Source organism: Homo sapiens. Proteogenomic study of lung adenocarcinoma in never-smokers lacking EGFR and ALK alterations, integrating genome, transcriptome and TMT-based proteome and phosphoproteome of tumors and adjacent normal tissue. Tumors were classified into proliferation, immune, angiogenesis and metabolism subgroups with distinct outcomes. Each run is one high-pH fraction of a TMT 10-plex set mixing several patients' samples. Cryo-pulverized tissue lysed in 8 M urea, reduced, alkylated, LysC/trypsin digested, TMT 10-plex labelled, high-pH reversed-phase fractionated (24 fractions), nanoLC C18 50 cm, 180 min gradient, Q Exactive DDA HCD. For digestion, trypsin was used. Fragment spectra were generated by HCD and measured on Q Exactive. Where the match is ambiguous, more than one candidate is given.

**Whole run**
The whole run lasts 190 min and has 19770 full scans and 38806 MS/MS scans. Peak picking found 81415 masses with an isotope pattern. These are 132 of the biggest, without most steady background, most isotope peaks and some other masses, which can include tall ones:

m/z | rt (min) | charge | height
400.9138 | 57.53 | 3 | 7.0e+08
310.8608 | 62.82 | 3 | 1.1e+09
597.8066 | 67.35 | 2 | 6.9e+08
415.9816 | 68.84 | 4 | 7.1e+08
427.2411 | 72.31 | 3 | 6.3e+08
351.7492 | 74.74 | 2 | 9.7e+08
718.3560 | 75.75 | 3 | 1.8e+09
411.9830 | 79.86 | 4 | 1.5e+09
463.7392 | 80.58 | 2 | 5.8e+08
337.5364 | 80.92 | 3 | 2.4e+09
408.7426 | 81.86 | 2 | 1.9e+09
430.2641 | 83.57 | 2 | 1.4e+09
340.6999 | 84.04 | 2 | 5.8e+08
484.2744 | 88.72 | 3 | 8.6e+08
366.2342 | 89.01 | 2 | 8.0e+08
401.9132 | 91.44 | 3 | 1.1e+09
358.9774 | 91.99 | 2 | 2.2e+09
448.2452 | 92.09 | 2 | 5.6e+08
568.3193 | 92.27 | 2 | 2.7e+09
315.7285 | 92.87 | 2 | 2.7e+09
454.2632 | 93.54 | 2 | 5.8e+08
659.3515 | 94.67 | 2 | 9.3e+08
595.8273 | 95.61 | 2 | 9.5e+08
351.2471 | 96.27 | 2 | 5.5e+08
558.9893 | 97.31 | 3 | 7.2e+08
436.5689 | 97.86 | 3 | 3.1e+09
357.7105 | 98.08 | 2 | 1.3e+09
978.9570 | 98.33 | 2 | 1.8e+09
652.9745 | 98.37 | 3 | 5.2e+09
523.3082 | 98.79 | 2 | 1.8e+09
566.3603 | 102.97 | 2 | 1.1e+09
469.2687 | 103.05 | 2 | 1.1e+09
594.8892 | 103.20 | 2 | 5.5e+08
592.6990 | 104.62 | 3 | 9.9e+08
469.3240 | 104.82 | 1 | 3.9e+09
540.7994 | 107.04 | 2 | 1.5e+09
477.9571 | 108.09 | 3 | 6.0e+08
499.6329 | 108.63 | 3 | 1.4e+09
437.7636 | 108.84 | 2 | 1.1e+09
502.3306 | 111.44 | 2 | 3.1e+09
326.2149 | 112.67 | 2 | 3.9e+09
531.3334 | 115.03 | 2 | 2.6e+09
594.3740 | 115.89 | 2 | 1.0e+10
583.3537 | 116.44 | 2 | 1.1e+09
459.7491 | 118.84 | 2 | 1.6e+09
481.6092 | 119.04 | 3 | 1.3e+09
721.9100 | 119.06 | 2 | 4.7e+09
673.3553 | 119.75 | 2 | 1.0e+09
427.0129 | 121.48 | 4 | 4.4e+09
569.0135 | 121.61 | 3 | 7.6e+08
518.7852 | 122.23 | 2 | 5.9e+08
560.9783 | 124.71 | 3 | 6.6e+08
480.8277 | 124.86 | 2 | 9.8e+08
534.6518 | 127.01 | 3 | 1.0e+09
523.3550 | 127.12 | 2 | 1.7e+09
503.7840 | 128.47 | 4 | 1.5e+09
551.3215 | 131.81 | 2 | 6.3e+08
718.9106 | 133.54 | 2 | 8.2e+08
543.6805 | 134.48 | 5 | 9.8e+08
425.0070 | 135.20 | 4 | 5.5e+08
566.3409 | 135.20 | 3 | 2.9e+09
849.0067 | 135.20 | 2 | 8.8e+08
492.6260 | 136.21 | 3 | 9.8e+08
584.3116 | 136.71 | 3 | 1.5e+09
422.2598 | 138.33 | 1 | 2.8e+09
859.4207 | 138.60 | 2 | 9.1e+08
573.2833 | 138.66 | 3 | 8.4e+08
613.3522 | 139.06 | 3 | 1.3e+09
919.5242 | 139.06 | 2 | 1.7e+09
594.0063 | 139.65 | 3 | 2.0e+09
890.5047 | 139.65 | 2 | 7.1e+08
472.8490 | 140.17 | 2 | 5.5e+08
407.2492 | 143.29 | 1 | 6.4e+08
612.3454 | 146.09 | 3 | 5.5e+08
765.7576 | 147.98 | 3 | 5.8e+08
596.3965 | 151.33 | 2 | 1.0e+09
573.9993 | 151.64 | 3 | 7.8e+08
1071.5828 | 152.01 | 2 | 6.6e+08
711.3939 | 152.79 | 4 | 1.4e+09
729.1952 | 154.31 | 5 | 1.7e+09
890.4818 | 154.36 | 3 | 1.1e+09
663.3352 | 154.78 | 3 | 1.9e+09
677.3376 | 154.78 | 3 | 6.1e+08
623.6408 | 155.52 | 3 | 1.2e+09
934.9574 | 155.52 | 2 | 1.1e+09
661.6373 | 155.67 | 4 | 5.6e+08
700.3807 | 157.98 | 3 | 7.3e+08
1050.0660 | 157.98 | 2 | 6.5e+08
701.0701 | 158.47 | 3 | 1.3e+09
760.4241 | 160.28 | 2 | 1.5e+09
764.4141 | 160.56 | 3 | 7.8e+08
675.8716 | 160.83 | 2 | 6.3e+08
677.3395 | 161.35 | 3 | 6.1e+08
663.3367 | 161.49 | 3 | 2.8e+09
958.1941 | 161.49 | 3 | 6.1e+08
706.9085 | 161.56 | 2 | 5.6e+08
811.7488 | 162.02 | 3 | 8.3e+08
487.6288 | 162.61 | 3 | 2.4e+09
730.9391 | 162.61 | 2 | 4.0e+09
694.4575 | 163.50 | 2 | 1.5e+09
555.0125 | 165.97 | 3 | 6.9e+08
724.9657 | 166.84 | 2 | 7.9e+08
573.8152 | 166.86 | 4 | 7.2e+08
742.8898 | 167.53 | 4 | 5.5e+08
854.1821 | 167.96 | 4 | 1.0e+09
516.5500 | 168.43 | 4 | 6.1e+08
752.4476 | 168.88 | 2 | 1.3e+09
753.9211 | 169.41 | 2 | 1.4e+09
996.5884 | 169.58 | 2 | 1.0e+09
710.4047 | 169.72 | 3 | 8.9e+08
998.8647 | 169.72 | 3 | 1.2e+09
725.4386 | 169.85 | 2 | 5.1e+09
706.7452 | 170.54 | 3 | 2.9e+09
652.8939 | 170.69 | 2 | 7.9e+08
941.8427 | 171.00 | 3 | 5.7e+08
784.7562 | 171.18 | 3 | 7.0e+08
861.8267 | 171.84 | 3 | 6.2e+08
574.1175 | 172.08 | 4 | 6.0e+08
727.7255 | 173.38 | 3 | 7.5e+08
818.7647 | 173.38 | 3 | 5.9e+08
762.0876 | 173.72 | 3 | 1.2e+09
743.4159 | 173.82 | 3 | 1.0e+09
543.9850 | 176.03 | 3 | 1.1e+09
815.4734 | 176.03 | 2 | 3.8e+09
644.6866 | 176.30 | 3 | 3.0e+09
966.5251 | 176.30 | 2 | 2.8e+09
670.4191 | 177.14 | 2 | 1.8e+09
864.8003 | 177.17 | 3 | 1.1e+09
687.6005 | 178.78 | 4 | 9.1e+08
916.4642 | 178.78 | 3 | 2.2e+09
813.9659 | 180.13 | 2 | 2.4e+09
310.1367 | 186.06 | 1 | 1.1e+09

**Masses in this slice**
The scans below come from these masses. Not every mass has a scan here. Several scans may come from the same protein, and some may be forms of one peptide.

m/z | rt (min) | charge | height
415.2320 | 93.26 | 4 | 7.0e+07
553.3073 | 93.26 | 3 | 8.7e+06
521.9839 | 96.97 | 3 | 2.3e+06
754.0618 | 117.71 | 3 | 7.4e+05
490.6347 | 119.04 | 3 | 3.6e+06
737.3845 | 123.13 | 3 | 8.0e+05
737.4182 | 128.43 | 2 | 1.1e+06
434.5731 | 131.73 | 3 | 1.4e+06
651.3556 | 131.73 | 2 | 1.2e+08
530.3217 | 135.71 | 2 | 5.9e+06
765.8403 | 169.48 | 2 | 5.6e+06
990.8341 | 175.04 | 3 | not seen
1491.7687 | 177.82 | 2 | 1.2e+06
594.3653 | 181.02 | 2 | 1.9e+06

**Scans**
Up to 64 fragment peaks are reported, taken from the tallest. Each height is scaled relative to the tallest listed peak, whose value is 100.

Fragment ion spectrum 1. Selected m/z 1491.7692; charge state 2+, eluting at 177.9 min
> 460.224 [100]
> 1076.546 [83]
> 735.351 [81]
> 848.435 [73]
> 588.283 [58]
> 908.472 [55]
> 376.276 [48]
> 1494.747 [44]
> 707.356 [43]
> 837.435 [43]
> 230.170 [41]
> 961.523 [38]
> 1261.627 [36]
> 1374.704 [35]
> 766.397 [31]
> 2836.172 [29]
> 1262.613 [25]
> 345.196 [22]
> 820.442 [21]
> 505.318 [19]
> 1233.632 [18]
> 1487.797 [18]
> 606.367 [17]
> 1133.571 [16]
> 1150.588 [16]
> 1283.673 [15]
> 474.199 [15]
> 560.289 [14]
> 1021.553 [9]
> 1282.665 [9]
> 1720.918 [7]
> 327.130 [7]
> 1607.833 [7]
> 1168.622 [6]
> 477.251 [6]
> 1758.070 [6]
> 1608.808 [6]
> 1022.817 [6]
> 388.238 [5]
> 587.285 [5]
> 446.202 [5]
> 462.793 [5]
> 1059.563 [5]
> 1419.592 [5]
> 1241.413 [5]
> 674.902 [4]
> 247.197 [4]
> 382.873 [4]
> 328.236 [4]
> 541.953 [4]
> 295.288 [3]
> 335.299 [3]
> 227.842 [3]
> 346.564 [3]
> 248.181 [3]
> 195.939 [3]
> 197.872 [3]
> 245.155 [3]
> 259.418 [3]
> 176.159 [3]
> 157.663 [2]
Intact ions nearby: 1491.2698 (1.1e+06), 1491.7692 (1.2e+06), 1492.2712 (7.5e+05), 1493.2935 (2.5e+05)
Candidate: [TMT6plex]-DDQFLLDGQLLPDNFIAAC[Carbamidomethyl]TEK[TMT6plex] isolated at M+1
Confidence: 0.99
From: S-formylglutathione hydrolase (ESD, P10768)
Annotation: 460.224 [b2]; 1076.546 [b7]; 735.351 [b4]; 848.435 [b5]; 588.283 [b3]; 908.472 [y6]; 376.276 [y1]; 1494.747 [y11]; 707.356 [a4]; 837.435 [y5]; 230.170 [whole tag]; 961.523 [b6]; 1261.627 [b9]; 1374.704 [b10]; 766.397 [y4]; 345.196 [b1]; 820.442 [a5]; 505.318 [y2]; 1233.632 [a9]; 1487.797 [b11]; 606.367 [y3]; 1133.571 [b8]; 1283.673 [y9+i]; 474.199 [internal PDNF]; 560.289 [a3]; 1021.553 [y7]; 1282.665 [y9]; 1720.918 [y13]; 327.130 [internal PDN]; 1607.833 [y12]; 1168.622 [y8]; 587.285 [internal PDNFI]

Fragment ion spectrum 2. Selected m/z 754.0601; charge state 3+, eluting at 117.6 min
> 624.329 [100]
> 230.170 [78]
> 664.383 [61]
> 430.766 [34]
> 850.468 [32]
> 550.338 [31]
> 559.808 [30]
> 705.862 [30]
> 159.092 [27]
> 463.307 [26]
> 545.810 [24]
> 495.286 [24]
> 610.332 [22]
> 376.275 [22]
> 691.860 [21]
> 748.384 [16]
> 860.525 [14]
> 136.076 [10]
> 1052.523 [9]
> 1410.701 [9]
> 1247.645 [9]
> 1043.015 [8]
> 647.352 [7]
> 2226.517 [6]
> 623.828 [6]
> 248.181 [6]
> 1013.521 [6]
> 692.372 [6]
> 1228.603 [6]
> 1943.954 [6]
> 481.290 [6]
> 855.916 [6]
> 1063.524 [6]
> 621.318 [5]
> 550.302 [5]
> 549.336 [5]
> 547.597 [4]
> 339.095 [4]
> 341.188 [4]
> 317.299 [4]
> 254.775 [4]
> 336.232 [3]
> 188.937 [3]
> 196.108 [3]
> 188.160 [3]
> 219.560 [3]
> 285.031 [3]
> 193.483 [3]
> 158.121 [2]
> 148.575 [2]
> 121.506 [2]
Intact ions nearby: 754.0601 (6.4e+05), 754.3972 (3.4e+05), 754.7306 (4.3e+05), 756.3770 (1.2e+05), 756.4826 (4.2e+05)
Candidate: [TMT6plex]-TK[TMT6plex]GDEEEYWNSSK[TMT6plex]
Confidence: 0.99
From: Spermatogenesis-defective protein 39 homolog (VIPAS39, Q9H9C1)
Annotation: 624.329 [b7^2]; 230.170 [whole tag]; 664.383 [y4]; 430.766 [b4^2]; 850.468 [y5]; 550.338 [y3]; 559.808 [b6^2]; 705.862 [b8^2]; 159.092 [immonium W]; 463.307 [y2]; 495.286 [b5^2]; 376.275 [y1]; 748.384 [precursor-17^3]; 860.525 [b4]; 136.076 [immonium Y]; 1410.701 [b8]; 1247.645 [b7]; 647.352 [y4-17]; 1013.521 [y6]; 855.916 [b10^2]; 336.232 [b2-17^2]

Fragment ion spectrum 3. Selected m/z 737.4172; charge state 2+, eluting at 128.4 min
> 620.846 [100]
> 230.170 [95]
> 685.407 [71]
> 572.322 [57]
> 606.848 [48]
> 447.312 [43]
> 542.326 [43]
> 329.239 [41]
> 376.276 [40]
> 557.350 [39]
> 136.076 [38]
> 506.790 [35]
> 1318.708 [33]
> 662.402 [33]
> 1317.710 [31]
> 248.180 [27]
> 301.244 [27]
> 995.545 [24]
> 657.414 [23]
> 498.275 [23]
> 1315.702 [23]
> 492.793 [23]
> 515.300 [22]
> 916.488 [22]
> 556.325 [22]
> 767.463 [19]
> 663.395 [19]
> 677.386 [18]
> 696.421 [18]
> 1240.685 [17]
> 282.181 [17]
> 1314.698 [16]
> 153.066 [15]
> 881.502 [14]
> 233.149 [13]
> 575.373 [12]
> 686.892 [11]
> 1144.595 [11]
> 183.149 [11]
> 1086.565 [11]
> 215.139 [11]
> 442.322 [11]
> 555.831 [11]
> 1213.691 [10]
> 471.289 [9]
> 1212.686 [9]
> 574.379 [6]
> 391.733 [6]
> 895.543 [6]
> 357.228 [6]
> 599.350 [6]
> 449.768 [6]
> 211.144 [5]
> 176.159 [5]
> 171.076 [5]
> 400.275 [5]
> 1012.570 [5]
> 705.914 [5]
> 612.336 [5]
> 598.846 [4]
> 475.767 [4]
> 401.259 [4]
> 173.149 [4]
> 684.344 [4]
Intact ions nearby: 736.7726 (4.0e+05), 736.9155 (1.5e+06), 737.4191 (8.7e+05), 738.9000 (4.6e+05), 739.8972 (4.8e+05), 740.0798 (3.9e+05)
Candidate: [TMT6plex]-VLDRANNVELT isolated at M+1
Confidence: 0.99
From: UPF0696 protein C11orf68 (C11orf68, Q9H3H3)
Annotation: 620.846 [b9^2]; 230.170 [whole tag]; 329.239 [b1]; 557.350 [b3]; 506.790 [b7^2]; 301.244 [a1]; 995.545 [b7-17]; 498.275 [b7-17^2]; 916.488 [y8]; 556.325 [b8^2]; 767.463 [b5-17]; 677.386 [b10^2]; 696.421 [b4-17]; 1240.685 [b9]; 881.502 [b6-17]; 233.149 [y2]; 1144.595 [y10]; 215.139 [y2-18]; 442.322 [b2]; 1213.691 [a9+i]; 1212.686 [a9]; 449.768 [b6^2]; 1012.570 [b7]; 612.336 [b9-17^2]

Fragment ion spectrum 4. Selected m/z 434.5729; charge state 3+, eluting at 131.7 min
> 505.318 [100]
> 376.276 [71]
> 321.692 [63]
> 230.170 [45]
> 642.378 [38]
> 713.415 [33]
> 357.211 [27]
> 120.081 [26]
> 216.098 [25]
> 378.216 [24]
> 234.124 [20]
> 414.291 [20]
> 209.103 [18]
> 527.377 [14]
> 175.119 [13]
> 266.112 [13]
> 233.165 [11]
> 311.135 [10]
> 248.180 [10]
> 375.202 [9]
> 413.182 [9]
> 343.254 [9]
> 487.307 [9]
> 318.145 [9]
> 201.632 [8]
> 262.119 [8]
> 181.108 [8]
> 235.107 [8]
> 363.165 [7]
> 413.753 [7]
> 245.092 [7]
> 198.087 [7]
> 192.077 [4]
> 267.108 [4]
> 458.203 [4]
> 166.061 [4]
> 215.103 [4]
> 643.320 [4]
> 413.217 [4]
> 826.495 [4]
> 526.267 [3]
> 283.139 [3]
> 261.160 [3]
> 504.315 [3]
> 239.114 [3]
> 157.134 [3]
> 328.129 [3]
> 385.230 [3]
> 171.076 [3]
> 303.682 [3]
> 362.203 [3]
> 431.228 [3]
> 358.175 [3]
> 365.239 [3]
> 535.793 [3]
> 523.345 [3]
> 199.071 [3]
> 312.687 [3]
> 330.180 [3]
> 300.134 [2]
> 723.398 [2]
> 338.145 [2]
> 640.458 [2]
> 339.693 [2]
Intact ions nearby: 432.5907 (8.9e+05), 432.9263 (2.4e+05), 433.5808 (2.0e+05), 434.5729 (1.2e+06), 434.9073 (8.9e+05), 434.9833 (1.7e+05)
Candidate: [Acetyl]-ATNFLAHEK[TMT6plex]
Confidence: 0.99
From: Elongation factor 1-delta (EEF1D, P29692)
Annotation: 505.318 [y2]; 376.276 [y1]; 321.692 [y3^2]; 230.170 [whole tag]; 642.378 [y3]; 713.415 [y4]; 357.211 [y4^2]; 120.081 [immonium F]; 216.098 [internal TN]; 234.124 [internal NF-28]; 209.103 [internal AH]; 233.165 [internal FL-28]; 311.135 [b3-18]; 375.202 [internal NFL]; 487.307 [y2-18]; 262.119 [internal NF]; 181.108 [internal AH-28]; 363.165 [internal TNF]; 413.753 [y5^2]; 198.087 [internal TN-18]; 267.108 [internal HE]; 458.203 [b4-18]; 215.103 [b2]; 826.495 [y5]; 261.160 [internal FL]; 239.114 [internal HE-28]; 535.793 [y7-17^2]; 312.687 [y3-18^2]; 338.145 [internal AHE]

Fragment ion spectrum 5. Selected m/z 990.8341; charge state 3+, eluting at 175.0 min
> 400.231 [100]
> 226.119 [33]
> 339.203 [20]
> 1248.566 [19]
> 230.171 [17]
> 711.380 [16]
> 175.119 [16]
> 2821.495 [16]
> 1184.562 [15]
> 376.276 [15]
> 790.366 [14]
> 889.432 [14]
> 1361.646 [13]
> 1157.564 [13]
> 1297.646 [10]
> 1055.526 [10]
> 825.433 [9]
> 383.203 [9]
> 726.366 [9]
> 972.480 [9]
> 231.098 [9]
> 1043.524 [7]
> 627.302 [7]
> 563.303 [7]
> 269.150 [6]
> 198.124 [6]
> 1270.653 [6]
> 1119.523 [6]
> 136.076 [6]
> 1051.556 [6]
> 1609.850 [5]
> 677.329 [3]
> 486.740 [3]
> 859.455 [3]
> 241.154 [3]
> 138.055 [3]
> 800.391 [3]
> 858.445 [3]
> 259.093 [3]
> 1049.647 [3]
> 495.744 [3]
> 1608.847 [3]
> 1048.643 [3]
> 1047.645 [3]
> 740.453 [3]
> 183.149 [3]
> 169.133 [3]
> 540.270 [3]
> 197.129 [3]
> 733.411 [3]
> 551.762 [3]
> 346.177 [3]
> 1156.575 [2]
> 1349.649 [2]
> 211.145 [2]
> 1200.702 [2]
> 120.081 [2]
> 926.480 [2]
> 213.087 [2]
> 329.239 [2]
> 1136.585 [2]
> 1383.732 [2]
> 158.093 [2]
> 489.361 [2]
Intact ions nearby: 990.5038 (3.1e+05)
Candidate: [TMT6plex]-M[Oxidation]YSYVTEELPQLINANFPVDPQR isolated at M+1
Confidence: 0.85
From: S-formylglutathione hydrolase (ESD, P10768)
Annotation: 400.231 [y3]; 226.119 [internal PQ]; 339.203 [internal LPQ]; 1248.566 [b8]; 230.171 [whole tag]; 711.380 [y6]; 175.119 [y1]; 1184.562 [b8-64]; 790.366 [b4]; 889.432 [b5]; 1361.646 [b9]; 1157.564 [y10]; 1297.646 [b9-64]; 1055.526 [b7-64]; 825.433 [b5-64]; 383.203 [y3-17]; 726.366 [b4-64]; 972.480 [y8]; 231.098 [internal TE]; 1043.524 [y9]; 627.302 [b3]; 563.303 [b3-64]; 198.124 [internal PQ-28]; 1270.653 [y11]; 1119.523 [b7]; 136.076 [immonium Y]; 1609.850 [y14+i]; 859.455 [y7+i]; 858.445 [y7]; 259.093 [internal EE]; 1608.847 [y14]; 183.149 [internal LP-28]; 169.133 [internal PV-28]; 540.270 [b2]; 197.129 [internal PV]; 211.145 [internal LP]; 120.081 [immonium F]; 926.480 [b6-64]; 213.087 [internal DP]; 1383.732 [y12]; 158.093 [y1-17]

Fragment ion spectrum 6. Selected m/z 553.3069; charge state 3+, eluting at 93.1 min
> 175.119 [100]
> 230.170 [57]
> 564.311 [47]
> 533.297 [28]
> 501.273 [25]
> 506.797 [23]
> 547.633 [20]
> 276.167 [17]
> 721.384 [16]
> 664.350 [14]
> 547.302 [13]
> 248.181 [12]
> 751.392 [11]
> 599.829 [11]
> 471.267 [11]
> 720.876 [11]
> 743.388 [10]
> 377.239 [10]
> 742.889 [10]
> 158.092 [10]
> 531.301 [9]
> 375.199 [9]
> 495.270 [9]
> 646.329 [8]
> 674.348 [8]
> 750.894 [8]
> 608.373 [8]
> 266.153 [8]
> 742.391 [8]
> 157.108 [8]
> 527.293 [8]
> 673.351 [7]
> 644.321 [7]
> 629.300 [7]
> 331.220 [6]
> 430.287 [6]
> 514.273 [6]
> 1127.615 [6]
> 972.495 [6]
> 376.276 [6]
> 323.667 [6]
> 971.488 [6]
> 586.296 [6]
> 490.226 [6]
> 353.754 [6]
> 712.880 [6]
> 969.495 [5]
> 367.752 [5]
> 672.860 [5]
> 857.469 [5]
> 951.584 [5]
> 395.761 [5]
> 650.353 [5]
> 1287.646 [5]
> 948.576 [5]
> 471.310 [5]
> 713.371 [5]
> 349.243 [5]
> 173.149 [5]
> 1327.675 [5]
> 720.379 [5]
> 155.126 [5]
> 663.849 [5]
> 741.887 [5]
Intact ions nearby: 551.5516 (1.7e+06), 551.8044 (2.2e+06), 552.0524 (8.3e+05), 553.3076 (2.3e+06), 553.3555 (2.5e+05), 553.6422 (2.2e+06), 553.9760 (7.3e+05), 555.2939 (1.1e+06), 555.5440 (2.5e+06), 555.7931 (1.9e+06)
Candidate: [TMT6plex]-FK[TMT6plex]YDDAERR
Confidence: 0.99
From: Elongation factor 1-delta (EEF1D, P29692)
Annotation: 175.119 [y1]; 230.170 [whole tag]; 564.311 [b5^2]; 506.797 [b4^2]; 547.633 [precursor-17^3]; 664.350 [b7^2]; 547.302 [precursor-18^3]; 599.829 [b6^2]; 377.239 [b1]; 158.092 [y1-17]; 531.301 [y4]; 646.329 [y5]; 266.153 [y4^2]; 157.108 [y1-18]; 629.300 [y5-17]; 331.220 [y2]; 514.273 [y4-17]; 1127.615 [b5]; 323.667 [y5^2]; 367.752 [b2^2]; 349.243 [a1]

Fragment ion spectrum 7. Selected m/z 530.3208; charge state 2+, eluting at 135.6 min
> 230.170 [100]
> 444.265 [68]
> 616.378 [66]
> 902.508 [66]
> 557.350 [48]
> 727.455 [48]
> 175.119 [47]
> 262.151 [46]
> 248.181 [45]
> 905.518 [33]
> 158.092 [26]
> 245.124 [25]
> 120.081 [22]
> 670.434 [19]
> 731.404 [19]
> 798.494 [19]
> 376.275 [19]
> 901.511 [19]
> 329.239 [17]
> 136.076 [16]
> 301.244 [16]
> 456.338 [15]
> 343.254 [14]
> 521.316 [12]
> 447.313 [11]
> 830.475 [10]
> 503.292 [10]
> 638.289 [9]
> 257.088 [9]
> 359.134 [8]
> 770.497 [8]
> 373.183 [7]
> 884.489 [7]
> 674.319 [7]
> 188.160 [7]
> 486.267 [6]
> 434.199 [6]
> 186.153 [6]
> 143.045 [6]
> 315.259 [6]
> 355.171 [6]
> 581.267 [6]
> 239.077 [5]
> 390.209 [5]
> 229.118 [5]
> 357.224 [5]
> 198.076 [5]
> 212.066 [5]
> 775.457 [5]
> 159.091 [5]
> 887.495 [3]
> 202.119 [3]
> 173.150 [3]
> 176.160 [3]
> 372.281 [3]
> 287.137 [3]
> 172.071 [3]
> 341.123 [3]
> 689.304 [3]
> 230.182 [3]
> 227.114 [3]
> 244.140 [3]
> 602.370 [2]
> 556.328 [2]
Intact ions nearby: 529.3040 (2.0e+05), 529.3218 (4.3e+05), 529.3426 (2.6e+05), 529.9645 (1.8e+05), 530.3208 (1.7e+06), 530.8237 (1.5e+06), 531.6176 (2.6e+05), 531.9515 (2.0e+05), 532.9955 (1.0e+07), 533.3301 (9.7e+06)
Candidate: [TMT6plex]-VDLLGASR
Confidence: 0.99
From: Islet cell autoantigen 1 (ICA1, Q05084) (or a close relative)
Annotation: 230.170 [whole tag]; 444.265 [b2]; 616.378 [y6]; 557.350 [b3]; 727.455 [b5]; 175.119 [y1]; 262.151 [y2]; 158.092 [y1-17]; 245.124 [y2-17]; 670.434 [b4]; 731.404 [y7]; 798.494 [b6]; 329.239 [b1]; 301.244 [a1]; 521.316 [precursor-18^2]; 503.292 [y5]; 770.497 [a6]; 373.183 [y4-17]; 486.267 [y5-17]; 390.209 [y4]; 229.118 [internal DL]; 244.140 [y2-18]

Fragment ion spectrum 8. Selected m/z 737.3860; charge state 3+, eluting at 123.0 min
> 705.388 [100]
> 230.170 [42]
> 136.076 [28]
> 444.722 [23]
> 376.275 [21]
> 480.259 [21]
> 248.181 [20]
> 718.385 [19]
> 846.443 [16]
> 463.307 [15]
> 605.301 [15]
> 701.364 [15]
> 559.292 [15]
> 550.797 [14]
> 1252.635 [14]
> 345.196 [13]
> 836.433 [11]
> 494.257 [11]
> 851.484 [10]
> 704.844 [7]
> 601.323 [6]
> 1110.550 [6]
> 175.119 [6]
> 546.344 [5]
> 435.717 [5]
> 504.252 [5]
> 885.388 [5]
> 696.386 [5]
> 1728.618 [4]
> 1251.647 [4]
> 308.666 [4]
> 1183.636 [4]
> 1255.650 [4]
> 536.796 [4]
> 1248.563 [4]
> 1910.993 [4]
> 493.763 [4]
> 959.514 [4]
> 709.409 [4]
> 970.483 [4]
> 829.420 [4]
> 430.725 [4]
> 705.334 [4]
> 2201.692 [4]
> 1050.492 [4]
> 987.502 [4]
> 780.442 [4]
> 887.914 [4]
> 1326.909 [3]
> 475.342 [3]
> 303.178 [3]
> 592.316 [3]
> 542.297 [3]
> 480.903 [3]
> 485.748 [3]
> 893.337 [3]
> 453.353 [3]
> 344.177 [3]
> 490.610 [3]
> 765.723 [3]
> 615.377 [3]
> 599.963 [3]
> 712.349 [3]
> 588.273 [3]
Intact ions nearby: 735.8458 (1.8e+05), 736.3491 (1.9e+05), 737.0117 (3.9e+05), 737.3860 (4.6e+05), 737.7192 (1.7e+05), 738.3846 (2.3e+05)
Candidate: [TMT6plex]-DRDANSVITYQLTGGNTR
Confidence: 0.99
From: Cadherin EGF LAG seven-pass G-type receptor 1 (CELSR1, Q9NYQ6)
Annotation: 230.170 [whole tag]; 136.076 [immonium Y]; 444.722 [b6^2]; 718.385 [y7]; 846.443 [y8]; 605.301 [y6]; 701.364 [y7-17]; 550.797 [b8^2]; 345.196 [b1]; 494.257 [b7^2]; 601.323 [b9^2]; 1110.550 [y10]; 175.119 [y1]; 435.717 [b6-18^2]; 504.252 [y5]; 308.666 [b3^2]; 1183.636 [b9-18]; 959.514 [a7]; 970.483 [b7-17]; 829.420 [y8-17]; 987.502 [b7]; 592.316 [b9-18^2]; 485.748 [b7-17^2]; 588.273 [y6-17]

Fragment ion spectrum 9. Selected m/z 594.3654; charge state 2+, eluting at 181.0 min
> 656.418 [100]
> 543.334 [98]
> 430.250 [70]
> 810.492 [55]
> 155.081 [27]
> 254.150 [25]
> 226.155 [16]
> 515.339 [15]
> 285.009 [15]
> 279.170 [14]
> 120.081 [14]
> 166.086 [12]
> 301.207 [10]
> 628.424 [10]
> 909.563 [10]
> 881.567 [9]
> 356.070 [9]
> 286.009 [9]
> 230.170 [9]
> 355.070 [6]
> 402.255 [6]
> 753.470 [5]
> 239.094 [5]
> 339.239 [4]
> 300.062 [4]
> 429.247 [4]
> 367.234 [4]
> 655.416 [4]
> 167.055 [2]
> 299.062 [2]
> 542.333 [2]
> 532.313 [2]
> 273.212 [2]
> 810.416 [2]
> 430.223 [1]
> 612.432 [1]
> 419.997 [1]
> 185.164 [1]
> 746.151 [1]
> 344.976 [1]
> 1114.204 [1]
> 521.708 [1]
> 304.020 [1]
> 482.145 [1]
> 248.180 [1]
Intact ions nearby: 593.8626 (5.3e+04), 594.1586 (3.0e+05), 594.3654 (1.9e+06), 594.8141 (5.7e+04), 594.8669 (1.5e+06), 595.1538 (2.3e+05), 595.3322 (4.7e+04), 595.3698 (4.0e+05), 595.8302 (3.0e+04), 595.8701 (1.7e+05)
Candidate: [TMT6plex]-AEIIPGVLF
Confidence: 0.99
From: RuvB-like 2 (RUVBL2, Q9Y230)
Annotation: 656.418 [b4]; 543.334 [b3]; 430.250 [b2]; 810.492 [b6]; 155.081 [internal PG]; 254.150 [internal PGV]; 515.339 [a3]; 279.170 [y2]; 120.081 [immonium F]; 166.086 [y1]; 301.207 [b1]; 628.424 [a4]; 909.563 [b7]; 881.567 [a7]; 230.170 [whole tag]; 402.255 [a2]; 753.470 [b5]; 367.234 [internal IPGV]; 532.313 [y5]; 273.212 [a1]

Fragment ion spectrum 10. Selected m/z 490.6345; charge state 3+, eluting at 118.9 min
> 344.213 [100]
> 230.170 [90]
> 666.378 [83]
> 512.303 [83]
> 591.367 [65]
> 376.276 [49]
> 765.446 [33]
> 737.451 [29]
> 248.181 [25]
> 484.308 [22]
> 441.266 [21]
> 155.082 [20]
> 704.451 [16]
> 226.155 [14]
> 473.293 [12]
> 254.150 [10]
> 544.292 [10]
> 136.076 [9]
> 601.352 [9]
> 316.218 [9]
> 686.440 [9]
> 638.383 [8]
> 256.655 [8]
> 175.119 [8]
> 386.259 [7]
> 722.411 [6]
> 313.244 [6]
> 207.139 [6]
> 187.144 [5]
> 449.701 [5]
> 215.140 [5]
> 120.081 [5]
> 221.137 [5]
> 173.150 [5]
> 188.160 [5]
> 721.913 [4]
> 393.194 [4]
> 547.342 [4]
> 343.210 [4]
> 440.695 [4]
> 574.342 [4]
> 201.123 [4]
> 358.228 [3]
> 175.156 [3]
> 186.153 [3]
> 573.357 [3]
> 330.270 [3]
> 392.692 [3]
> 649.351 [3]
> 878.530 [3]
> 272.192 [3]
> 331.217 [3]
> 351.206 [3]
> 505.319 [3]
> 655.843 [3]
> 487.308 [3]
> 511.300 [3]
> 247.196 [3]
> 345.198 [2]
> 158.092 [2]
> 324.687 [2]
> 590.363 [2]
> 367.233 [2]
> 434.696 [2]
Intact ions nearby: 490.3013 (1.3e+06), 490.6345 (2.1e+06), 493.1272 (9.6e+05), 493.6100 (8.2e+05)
Candidate: [TMT6plex]-NPAPGVLTNK[TMT6plex] isolated at M+1
Confidence: 0.99
From: Zinc finger C2HC domain-containing protein 1A (ZC2HC1A, Q96GY0)
Annotation: 344.213 [b1]; 230.170 [whole tag]; 666.378 [b5]; 512.303 [b3]; 591.367 [y3]; 376.276 [y1]; 765.446 [b6]; 737.451 [a6]; 484.308 [a3]; 441.266 [b2]; 155.082 [internal PG]; 704.451 [y4]; 473.293 [y2-17]; 254.150 [internal PGV]; 316.218 [a1]; 686.440 [y4-18]; 638.383 [a5]; 187.144 [internal LT-28]; 215.140 [internal LT]; 574.342 [y3-17]; 573.357 [y3-18]; 649.351 [b5-17]; 878.530 [b7]; 367.233 [internal PGVL]

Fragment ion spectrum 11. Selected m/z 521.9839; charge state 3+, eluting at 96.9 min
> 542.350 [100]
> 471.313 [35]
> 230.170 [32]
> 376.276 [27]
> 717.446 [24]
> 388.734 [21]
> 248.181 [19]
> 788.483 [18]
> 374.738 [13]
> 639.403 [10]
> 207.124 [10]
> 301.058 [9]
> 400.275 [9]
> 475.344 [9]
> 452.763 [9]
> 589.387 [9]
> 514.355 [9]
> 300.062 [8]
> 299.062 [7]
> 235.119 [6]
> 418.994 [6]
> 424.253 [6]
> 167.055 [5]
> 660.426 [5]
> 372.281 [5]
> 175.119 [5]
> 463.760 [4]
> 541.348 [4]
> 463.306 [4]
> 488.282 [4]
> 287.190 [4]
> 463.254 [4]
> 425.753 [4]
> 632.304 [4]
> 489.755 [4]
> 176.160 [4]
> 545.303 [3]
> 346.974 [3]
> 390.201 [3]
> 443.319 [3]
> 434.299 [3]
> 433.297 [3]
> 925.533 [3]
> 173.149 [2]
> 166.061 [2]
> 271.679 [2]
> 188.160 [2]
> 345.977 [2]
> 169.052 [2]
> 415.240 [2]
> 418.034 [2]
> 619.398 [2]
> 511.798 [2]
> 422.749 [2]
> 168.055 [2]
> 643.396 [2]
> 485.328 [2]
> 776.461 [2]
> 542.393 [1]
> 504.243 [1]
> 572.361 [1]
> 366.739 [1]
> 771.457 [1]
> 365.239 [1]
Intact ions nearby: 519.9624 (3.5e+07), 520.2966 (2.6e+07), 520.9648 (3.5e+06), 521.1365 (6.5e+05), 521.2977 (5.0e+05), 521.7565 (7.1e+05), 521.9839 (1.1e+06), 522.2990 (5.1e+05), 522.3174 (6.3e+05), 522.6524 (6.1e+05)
Candidate: [TMT6plex]-GIAAPHAGANVK[TMT6plex]
Confidence: 0.99
From: Zinc finger C2HC domain-containing protein 1A (ZC2HC1A, Q96GY0)
Annotation: 542.350 [b4]; 471.313 [b3]; 230.170 [whole tag]; 376.276 [y1]; 717.446 [y5]; 388.734 [b6^2]; 788.483 [y6]; 639.403 [b5]; 207.124 [internal PH-28]; 400.275 [b2]; 475.344 [y2]; 452.763 [b8^2]; 589.387 [y3]; 514.355 [a4]; 235.119 [internal PH]; 424.253 [b7^2]; 660.426 [y4]; 372.281 [a2]; 488.282 [b9^2]; 287.190 [b1]; 545.303 [b10^2]; 443.319 [a3]; 925.533 [y7]; 511.798 [y8^2]; 643.396 [y4-17]; 776.461 [b6]; 572.361 [y3-17]; 771.457 [y6-17]

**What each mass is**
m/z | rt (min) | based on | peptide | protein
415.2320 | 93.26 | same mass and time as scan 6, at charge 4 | [TMT6plex]-FK[TMT6plex]YDDAERR | EEF1D
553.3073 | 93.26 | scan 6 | [TMT6plex]-FK[TMT6plex]YDDAERR | EEF1D
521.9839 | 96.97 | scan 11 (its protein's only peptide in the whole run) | [TMT6plex]-GIAAPHAGANVK[TMT6plex] | ZC2HC1A (rests on one peptide)
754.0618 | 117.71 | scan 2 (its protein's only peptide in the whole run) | [TMT6plex]-TK[TMT6plex]GDEEEYWNSSK[TMT6plex] | VIPAS39 (rests on one peptide)
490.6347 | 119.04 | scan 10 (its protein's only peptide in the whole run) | [TMT6plex]-NPAPGVLTNK[TMT6plex] isolated at M+1 | ZC2HC1A (rests on one peptide)
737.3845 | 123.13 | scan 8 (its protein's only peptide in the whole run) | [TMT6plex]-DRDANSVITYQLTGGNTR | CELSR1 (rests on one peptide)
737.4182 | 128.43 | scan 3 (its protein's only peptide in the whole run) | [TMT6plex]-VLDRANNVELT isolated at M+1 | C11orf68 (rests on one peptide)
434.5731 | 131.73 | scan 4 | [Acetyl]-ATNFLAHEK[TMT6plex] | EEF1D
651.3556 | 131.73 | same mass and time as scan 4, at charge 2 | [Acetyl]-ATNFLAHEK[TMT6plex] | EEF1D
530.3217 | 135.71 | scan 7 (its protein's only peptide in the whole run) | [TMT6plex]-VDLLGASR | ICA1 (or a close relative) (rests on one peptide)
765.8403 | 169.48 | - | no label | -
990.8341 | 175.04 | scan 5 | [TMT6plex]-M[Oxidation]YSYVTEELPQLINANFPVDPQR isolated at M+1 | ESD
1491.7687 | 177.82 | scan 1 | [TMT6plex]-DDQFLLDGQLLPDNFIAAC[Carbamidomethyl]TEK[TMT6plex] isolated at M+1 | ESD
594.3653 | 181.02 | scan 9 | [TMT6plex]-AEIIPGVLF | RUVBL2

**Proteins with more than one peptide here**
- Scans 1 and 5: 2 peptides of S-formylglutathione hydrolase (ESD, P10768). These scans cover residues 120-142 and 225-246 of its 282 residues.
- Scans 4 and 6: 2 peptides of Elongation factor 1-delta (EEF1D, P29692). These scans cover residues 2-10 and 16-24 of its 281 residues.
- Scans 10 and 11: 2 peptides of Zinc finger C2HC domain-containing protein 1A (ZC2HC1A, Q96GY0). These scans cover residues 228-239 and 251-260 of its 325 residues.